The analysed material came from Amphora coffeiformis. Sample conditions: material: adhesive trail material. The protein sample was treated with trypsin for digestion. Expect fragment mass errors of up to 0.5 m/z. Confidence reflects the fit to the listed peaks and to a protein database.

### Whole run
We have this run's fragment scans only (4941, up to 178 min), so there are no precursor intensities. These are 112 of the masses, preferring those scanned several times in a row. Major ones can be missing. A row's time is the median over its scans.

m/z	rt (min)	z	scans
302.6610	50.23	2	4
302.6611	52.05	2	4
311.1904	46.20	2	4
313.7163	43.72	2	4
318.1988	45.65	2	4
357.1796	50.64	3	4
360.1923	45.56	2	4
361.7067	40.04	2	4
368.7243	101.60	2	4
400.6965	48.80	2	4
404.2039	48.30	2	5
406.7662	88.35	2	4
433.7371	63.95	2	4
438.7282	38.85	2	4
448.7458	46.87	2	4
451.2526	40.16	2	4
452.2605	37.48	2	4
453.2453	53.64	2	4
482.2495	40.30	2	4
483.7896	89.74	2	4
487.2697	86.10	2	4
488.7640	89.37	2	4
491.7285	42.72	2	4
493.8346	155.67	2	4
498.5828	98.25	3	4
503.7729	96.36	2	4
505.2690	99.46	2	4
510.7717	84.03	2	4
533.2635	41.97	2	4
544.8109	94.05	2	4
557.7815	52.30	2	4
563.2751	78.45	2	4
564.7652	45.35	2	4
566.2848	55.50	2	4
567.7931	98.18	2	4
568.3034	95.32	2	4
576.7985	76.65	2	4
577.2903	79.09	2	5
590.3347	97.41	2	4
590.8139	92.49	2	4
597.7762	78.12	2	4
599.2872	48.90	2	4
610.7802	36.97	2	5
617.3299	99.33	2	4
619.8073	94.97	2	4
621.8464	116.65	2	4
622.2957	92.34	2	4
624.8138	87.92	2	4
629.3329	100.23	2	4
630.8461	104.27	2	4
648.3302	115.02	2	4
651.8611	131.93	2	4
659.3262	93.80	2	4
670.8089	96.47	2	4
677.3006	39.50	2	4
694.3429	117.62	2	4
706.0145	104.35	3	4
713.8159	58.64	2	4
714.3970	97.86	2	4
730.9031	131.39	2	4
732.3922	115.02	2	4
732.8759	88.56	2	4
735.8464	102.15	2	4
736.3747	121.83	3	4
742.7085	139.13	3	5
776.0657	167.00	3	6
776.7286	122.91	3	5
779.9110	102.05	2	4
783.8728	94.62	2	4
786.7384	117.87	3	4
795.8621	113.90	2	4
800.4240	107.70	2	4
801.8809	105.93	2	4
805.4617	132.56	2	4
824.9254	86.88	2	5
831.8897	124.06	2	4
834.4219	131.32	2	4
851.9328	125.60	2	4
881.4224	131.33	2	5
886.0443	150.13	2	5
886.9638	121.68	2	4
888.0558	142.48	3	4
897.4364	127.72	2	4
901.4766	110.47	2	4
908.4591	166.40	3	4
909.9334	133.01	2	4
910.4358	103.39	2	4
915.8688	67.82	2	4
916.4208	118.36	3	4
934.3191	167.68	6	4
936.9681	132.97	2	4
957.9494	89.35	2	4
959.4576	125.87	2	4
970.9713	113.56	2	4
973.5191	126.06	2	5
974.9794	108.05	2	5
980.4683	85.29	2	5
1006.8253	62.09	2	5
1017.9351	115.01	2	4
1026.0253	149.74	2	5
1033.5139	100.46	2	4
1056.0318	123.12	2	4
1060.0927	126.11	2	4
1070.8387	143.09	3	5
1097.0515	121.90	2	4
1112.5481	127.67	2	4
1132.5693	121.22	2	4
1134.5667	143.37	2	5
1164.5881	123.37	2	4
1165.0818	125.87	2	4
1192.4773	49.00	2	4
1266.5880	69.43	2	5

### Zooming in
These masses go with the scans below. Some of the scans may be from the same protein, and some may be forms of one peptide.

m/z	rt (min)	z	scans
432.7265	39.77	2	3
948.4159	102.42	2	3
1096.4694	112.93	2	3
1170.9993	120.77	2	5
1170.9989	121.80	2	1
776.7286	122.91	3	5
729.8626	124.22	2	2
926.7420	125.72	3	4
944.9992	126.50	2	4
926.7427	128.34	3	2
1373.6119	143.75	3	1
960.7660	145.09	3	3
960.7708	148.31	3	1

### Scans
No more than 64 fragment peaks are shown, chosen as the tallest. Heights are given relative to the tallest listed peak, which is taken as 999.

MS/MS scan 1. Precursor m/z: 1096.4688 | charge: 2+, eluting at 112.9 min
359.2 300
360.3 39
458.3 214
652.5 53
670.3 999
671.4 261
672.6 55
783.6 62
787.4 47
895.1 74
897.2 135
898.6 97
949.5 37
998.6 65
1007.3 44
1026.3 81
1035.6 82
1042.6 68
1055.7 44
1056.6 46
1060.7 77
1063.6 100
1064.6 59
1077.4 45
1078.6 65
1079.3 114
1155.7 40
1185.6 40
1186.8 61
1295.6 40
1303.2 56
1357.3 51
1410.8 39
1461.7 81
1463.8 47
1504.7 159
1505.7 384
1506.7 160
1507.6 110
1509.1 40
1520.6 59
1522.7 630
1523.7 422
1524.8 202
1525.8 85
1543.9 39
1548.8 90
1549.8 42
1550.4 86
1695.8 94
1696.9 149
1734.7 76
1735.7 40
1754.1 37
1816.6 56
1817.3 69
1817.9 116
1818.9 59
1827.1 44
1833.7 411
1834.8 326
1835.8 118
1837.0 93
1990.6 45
ID: YSFVFSC[Carbamidomethyl]DC[Carbamidomethyl]ENIPDVPDK - firm
Protein: VWFD domain-containing protein (A0A516EZ61)
Interpreted peaks: 359.2 = y3; 360.3 = y3 M+1; 458.3 = y4; 652.5 = y6-H2O; 670.3 = y6; 671.4 = y6 M+1; 783.6 = y7; 897.2 = y8; 1026.3 = y9; 1295.6 = b10; 1461.7 = y12; 1504.7 = b12-H2O; 1505.7 = b12-NH3; 1506.7 = b12-NH3 M+1; 1522.7 = b12; 1523.7 = b12 M+1; 1548.8 = y13; 1549.8 = y13 M+1; 1695.8 = y14; 1734.7 = b14; 1735.7 = b14 M+1; 1833.7 = b15; 1834.8 = b15 M+1

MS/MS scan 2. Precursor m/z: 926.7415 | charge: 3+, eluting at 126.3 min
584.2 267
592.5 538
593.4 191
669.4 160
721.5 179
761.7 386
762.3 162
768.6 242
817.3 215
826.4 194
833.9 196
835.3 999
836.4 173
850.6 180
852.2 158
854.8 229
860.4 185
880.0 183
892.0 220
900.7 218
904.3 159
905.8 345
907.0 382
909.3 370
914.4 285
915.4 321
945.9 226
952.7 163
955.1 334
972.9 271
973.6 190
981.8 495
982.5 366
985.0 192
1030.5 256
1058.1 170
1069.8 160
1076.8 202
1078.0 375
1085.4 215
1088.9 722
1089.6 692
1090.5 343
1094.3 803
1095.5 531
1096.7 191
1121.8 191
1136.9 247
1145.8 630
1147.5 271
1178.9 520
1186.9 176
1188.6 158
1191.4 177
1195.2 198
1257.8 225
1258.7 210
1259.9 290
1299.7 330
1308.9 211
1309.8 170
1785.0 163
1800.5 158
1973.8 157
ID: SDGTQISKPYNTNDYC[Carbamidomethyl]VNEWC[Carbamidomethyl]VK - firm
Protein: VWFD domain-containing protein (A0A516EZ61)
Interpreted peaks: 584.2 = b6-H2O; 592.5 = y4; 593.4 = y4 M+1; 721.5 = y5; 761.7 = b14(2+); 817.3 = b8 or y6-H2O; 833.9 = b15-H2O(2+); 835.3 = y6; 836.4 = y6 M+1; 914.4 = b9; 981.8 = y15(2+); 1088.9 = y17(2+); 1094.3 = y8 or b19(2+); 1145.8 = y18(2+); 1186.9 = b20(2+); 1191.4 = b11; 1259.9 = y20(2+)

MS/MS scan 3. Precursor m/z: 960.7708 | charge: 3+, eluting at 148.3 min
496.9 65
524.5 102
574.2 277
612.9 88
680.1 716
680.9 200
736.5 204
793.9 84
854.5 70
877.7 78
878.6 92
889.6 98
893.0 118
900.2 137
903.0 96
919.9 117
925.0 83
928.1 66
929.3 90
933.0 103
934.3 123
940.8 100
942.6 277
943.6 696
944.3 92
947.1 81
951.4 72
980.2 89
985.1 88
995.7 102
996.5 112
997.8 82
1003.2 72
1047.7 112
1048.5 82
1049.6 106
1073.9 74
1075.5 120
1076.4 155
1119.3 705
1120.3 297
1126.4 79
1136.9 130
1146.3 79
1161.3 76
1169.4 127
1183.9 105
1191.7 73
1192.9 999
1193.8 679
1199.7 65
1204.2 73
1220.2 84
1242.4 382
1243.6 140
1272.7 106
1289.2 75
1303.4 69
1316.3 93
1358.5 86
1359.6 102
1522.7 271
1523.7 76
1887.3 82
ID: YSFVFSC[Carbamidomethyl]DC[Carbamidomethyl]ENIPDVPDKFTGGPTK - good
Protein: VWFD domain-containing protein (A0A516EZ61)
Interpreted peaks: 524.5 = y10(2+); 680.1 = y13(2+); 736.5 = y14(2+); 877.7 = y23(3+); 995.7 = y18(2+); 1047.7 = y10; 1075.5 = y19(2+); 1119.3 = y20(2+); 1161.3 = b19(2+); 1192.9 = y21(2+); 1242.4 = y22(2+); 1358.5 = y13 or b24-H2O(2+); 1522.7 = b12; 1523.7 = b12 M+1

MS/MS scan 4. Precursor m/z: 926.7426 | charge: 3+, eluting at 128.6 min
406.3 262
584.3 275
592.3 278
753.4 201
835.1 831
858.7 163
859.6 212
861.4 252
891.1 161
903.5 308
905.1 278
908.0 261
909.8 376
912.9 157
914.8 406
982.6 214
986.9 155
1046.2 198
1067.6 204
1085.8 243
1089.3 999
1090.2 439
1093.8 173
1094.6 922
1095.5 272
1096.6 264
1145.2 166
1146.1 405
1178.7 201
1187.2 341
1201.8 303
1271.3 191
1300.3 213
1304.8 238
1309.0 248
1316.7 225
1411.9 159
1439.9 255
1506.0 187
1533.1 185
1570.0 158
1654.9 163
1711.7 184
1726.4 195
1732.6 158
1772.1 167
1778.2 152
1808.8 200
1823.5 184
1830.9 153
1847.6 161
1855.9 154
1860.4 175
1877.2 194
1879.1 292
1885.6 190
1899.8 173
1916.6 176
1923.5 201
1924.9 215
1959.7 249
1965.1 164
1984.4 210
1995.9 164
Same precursor as scan 2, but 2 min later. Recurring here: scan 2's b9, b20(2+), y4 and y17(2+).
ID: SDGTQISKPYNTNDYC[Carbamidomethyl]VNEWC[Carbamidomethyl]VK - good
Protein: VWFD domain-containing protein (A0A516EZ61)
Interpreted peaks: 406.3 = y3; 584.3 = b6-H2O; 592.3 = y4; 859.6 = y21(3+); 914.8 = b9; 1089.3 = y17(2+); 1094.6 = y8; 1095.5 = y8 M+1; 1187.2 = b20(2+); 1316.7 = b22(2+)

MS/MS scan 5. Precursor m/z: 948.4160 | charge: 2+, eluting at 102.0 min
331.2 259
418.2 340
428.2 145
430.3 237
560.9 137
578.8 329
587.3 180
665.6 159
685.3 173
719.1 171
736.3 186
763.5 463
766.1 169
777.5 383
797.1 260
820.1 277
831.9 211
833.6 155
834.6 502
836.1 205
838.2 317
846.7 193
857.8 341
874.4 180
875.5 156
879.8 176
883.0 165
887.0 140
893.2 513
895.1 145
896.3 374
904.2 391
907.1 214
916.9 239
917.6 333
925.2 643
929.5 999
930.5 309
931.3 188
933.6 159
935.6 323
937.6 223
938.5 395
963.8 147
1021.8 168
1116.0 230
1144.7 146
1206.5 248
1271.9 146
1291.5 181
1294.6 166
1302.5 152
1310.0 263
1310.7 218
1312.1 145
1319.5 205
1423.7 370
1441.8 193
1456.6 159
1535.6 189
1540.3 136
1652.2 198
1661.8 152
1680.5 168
ID: NDGWNC[Carbamidomethyl]QEEGEFVLAK - firm
Protein: VWFD domain-containing protein (A0A516EZ61)
Interpreted peaks: 331.2 = y3; 430.3 = y4; 587.3 = b5; 763.5 = y7; 1021.8 = y9; 1302.5 = b11-NH3; 1319.5 = b11; 1423.7 = y12; 1661.8 = b14-NH3

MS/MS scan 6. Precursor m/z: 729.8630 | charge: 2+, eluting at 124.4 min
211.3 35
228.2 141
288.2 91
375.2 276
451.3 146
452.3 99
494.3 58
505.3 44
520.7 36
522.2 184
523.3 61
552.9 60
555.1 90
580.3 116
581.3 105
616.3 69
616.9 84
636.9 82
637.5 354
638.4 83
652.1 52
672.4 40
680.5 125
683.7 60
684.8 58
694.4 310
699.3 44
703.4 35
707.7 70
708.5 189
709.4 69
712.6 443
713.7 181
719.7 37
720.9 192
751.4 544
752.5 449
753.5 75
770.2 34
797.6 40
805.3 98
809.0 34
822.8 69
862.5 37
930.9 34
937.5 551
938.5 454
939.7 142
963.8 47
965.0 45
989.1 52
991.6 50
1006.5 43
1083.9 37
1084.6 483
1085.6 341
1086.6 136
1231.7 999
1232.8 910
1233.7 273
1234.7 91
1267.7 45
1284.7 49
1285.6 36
ID: VQFFWNGEYIR - firm
Protein: VWFD domain-containing protein (A0A516EZ61)
Interpreted peaks: 211.3 = b2-NH3; 228.2 = b2; 288.2 = y2; 375.2 = b3; 451.3 = y3; 494.3 = a4; 505.3 = b4-NH3; 522.2 = b4; 523.3 = b4 M+1; 580.3 = y4; 637.5 = y5; 638.4 = y5 M+1; 680.5 = y10(2+) or a5; 708.5 = b5; 709.4 = b5 M+1; 720.9 = prec-H2O(2+); 751.4 = y6; 862.5 = b7-NH3; 937.5 = y7; 991.6 = b8-NH3; 1084.6 = y8; 1085.6 = y8 M+1; 1231.7 = y9; 1232.8 = y9 M+1; 1267.7 = b10-NH3; 1284.7 = b10; 1285.6 = b10 M+1

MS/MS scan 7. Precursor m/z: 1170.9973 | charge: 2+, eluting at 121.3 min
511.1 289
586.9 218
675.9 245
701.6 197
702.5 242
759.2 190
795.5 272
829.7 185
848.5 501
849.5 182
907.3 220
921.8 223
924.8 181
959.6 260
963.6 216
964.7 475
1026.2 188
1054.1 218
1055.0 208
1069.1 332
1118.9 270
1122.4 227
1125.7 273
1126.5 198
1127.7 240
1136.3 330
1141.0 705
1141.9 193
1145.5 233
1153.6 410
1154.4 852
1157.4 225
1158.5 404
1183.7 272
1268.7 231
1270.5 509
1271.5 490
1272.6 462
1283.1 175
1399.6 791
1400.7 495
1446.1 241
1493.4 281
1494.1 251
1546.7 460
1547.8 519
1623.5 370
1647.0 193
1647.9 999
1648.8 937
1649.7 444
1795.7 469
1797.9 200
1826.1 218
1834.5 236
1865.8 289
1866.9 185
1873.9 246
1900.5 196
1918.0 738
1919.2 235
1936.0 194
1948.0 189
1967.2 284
ID: SASETAFTFESGYDFNYYNK - firm
Protein: VWFD domain-containing protein (A0A516EZ61)
Interpreted peaks: 795.5 = b8; 848.5 = y6; 849.5 = y6 M+1; 963.6 = y7; 1126.5 = y8; 1127.7 = y19(2+); 1158.5 = b11; 1183.7 = y9; 1270.5 = y10; 1271.5 = y10 M+1; 1399.6 = y11; 1400.7 = y11 M+1; 1493.4 = b14; 1546.7 = y12; 1547.8 = y12 M+1; 1647.9 = y13; 1648.8 = y13 M+1; 1865.8 = y15; 1866.9 = y15 M+1; 1918.0 = b17

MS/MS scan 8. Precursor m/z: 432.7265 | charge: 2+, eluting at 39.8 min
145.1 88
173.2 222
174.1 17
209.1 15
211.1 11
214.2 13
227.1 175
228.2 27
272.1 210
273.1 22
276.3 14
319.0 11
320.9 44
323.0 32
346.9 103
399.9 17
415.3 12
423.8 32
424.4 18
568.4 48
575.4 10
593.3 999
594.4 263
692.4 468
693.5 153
ID: TAVPGYEK - good
Protein: VWFD domain-containing protein (A0A516EZ61)
Interpreted peaks: 145.1 = a2; 173.2 = b2; 272.1 = b3; 346.9 = y6(2+); 423.8 = prec-H2O(2+); 593.3 = y5; 594.4 = y5 M+1; 692.4 = y6; 693.5 = y6 M+1

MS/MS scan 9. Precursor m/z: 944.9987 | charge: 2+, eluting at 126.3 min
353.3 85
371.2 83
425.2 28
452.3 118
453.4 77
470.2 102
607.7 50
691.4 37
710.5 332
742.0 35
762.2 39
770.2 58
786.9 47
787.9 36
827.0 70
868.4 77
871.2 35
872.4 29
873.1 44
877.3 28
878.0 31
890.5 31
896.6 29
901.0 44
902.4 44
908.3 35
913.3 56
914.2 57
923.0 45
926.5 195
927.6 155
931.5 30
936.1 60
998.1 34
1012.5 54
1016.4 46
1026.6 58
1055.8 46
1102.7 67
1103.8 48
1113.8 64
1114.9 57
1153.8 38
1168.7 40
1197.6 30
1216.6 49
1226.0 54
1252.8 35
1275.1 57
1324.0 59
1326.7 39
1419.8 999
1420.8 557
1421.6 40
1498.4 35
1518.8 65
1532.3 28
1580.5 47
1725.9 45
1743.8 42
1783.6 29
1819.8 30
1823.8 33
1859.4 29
ID: QEIVPGYSLLEDGEVLK - good
Protein: VWFD domain-containing protein (A0A516EZ61)
Interpreted peaks: 353.3 = b3-H2O; 371.2 = b3; 452.3 = b4-H2O; 470.2 = b4; 710.5 = y13(2+); 936.1 = prec-H2O(2+); 1102.7 = y10; 1103.8 = y10 M+1; 1326.7 = b12-H2O; 1419.8 = y13; 1420.8 = y13 M+1; 1518.8 = y14; 1725.9 = b16-NH3

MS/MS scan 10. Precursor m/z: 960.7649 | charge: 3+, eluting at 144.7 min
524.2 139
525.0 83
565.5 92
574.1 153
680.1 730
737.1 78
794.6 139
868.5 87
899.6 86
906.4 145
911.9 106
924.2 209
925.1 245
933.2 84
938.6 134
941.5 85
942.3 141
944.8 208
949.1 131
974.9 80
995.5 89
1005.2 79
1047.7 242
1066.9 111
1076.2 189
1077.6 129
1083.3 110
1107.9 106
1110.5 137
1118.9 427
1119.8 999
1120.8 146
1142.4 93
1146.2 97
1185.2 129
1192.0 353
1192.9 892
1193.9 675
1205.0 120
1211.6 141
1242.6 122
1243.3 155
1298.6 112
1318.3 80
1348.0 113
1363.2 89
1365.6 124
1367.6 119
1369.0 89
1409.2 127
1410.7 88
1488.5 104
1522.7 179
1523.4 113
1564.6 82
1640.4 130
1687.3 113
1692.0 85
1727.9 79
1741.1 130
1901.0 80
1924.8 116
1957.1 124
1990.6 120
Same precursor as scan 3, but 4 min earlier. The peaks in common include that scan's b12, y10, y13(2+), y18(2+), y20(2+) and y21(2+).
ID: YSFVFSC[Carbamidomethyl]DC[Carbamidomethyl]ENIPDVPDKFTGGPTK - good
Protein: VWFD domain-containing protein (A0A516EZ61)
Interpreted peaks: 574.1 = y11(2+); 680.1 = y13(2+); 995.5 = y18(2+); 1047.7 = y10; 1118.9 = y20(2+); 1192.9 = y21(2+); 1211.6 = b20(2+); 1367.6 = b24(2+); 1522.7 = b12

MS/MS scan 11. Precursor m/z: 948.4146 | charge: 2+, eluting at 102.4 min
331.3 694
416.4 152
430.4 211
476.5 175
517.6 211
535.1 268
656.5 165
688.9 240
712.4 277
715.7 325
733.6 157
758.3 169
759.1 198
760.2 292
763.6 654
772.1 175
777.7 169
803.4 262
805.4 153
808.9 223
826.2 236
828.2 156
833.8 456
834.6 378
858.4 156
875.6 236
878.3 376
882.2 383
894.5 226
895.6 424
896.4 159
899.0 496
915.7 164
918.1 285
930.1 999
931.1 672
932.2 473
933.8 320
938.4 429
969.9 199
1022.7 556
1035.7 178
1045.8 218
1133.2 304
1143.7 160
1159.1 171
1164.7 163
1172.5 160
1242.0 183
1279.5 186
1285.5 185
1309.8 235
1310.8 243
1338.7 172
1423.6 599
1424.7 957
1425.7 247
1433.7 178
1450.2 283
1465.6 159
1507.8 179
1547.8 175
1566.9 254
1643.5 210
The same precursor as scan 5 and at about the same time. Recurring here: scan 5's y3, y4, y7 and y12.
ID: NDGWNC[Carbamidomethyl]QEEGEFVLAK - firm
Protein: VWFD domain-containing protein (A0A516EZ61)
Interpreted peaks: 331.3 = y3; 430.4 = y4; 712.4 = y12(2+); 763.6 = y7; 805.4 = y13(2+); 833.8 = y14(2+); 858.4 = b7-NH3; 875.6 = b7 or y8-NH3; 1133.2 = b9; 1172.5 = b10-H2O; 1309.8 = y11; 1310.8 = y11 M+1; 1423.6 = y12

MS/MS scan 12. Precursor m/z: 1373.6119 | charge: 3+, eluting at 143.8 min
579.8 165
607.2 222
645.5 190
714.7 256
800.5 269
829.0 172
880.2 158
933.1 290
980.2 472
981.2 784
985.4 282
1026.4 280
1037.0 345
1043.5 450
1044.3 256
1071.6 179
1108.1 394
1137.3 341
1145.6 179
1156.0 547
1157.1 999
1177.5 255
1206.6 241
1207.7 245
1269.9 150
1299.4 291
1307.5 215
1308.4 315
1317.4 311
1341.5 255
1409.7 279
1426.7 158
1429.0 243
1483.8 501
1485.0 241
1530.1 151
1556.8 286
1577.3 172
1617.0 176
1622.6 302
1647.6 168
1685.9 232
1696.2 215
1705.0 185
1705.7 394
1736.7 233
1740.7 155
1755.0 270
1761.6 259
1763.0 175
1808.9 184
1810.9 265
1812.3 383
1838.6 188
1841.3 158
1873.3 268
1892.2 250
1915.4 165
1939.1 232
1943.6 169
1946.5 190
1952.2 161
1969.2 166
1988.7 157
ID: FGYETDYDYYSTSDTPAAISGTDGN[Deamidated]GNVLPWDKLEQK - fair
Protein: VWFD domain-containing protein (A0A516EZ61), if the peptide is right
Interpreted peaks: 645.5 = y5; 980.2 = y18(2+); 1026.4 = y8-NH3; 1037.0 = y19(2+); 1043.5 = y8; 1156.0 = y22(2+); 1206.6 = y23(2+); 1307.5 = y25(2+); 1317.4 = b10; 1409.7 = y12-NH3; 1426.7 = y12; 1622.6 = y30(2+); 1761.6 = y32(2+); 1808.9 = b15; 1812.3 = y33(2+)

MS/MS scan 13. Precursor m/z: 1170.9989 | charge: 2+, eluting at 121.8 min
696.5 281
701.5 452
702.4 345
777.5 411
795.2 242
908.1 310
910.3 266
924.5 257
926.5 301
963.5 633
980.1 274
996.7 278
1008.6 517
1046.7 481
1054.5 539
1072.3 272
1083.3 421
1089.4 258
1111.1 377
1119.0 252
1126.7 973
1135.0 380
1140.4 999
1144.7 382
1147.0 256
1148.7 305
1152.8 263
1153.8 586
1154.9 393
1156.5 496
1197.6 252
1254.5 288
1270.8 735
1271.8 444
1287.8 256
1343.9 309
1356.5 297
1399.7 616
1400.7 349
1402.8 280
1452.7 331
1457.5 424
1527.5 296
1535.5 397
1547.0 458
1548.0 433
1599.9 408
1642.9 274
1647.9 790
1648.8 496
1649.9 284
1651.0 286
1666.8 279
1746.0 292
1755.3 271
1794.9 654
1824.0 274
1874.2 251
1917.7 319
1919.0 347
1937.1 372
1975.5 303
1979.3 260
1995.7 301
The same precursor as scan 7 and at about the same time. Recurring here: scan 7's y7, y8, y10, y11, y12 and y13.
ID: SASETAFTFESGYDFNYYNK - good
Protein: VWFD domain-containing protein (A0A516EZ61)
Interpreted peaks: 701.5 = y5; 777.5 = b8-H2O; 924.5 = b9-H2O; 963.5 = y7; 1126.7 = y8; 1197.6 = b12-H2O; 1270.8 = y10; 1271.8 = y10 M+1; 1399.7 = y11; 1400.7 = y11 M+1; 1547.0 = y12; 1548.0 = y12 M+1; 1647.9 = y13; 1648.8 = y13 M+1; 1794.9 = y14

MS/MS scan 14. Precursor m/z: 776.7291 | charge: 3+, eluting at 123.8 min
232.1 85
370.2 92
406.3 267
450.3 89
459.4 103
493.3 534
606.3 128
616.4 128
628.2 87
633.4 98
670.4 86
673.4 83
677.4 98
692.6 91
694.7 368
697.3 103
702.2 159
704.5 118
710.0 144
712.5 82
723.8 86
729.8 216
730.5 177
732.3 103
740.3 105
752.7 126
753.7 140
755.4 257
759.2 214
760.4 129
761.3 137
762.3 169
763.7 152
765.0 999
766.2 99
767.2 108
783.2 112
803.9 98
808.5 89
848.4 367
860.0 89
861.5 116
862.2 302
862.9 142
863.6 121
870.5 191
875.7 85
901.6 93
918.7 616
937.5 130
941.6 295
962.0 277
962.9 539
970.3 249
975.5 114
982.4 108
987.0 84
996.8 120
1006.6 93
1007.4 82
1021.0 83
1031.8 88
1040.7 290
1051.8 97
ID: AIDLNDIDAPNGLSIEAISSSGR - good
Protein: VWFD domain-containing protein (A0A516EZ61)
Interpreted peaks: 232.1 = y2; 406.3 = y4; 493.3 = y5; 606.3 = y6; 677.4 = y7; 694.7 = y14(2+); 755.4 = b7; 862.2 = b17(2+); 870.5 = b8; 901.6 = y18(2+) or y9-H2O; 918.7 = b18(2+); 941.6 = b9; 962.0 = b19(2+); 996.8 = b20-H2O(2+); 1006.6 = y10

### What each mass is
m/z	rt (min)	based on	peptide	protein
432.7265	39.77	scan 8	TAVPGYEK	VWFD domain-containing protein (A0A516EZ61)
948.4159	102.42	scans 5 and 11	NDGWNC[Carbamidomethyl]QEEGEFVLAK	VWFD domain-containing protein (A0A516EZ61)
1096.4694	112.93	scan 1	YSFVFSC[Carbamidomethyl]DC[Carbamidomethyl]ENIPDVPDK	VWFD domain-containing protein (A0A516EZ61)
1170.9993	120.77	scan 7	SASETAFTFESGYDFNYYNK	VWFD domain-containing protein (A0A516EZ61)
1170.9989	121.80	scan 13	SASETAFTFESGYDFNYYNK	VWFD domain-containing protein (A0A516EZ61)
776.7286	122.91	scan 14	AIDLNDIDAPNGLSIEAISSSGR	VWFD domain-containing protein (A0A516EZ61)
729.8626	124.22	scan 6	VQFFWNGEYIR	VWFD domain-containing protein (A0A516EZ61)
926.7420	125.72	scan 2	SDGTQISKPYNTNDYC[Carbamidomethyl]VNEWC[Carbamidomethyl]VK	VWFD domain-containing protein (A0A516EZ61)
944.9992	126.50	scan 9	QEIVPGYSLLEDGEVLK	VWFD domain-containing protein (A0A516EZ61)
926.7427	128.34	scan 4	SDGTQISKPYNTNDYC[Carbamidomethyl]VNEWC[Carbamidomethyl]VK	VWFD domain-containing protein (A0A516EZ61)
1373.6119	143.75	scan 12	FGYETDYDYYSTSDTPAAISGTDGN[Deamidated]GNVLPWDKLEQK (uncertain)	VWFD domain-containing protein (A0A516EZ61), if the peptide is right
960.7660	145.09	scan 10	YSFVFSC[Carbamidomethyl]DC[Carbamidomethyl]ENIPDVPDKFTGGPTK	VWFD domain-containing protein (A0A516EZ61)
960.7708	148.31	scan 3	YSFVFSC[Carbamidomethyl]DC[Carbamidomethyl]ENIPDVPDKFTGGPTK	VWFD domain-containing protein (A0A516EZ61)

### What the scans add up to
- Scans 1, 2, 3, 4, 5, 6, 7, 8, 9, 10, 11, 13 and 14: 9 peptides of VWFD domain-containing protein (A0A516EZ61). These scans cover residues 196-212, 321-328, 334-367, 555-579, 605-620 and 782-824 of its 999 residues. Scan 12 may belong here too.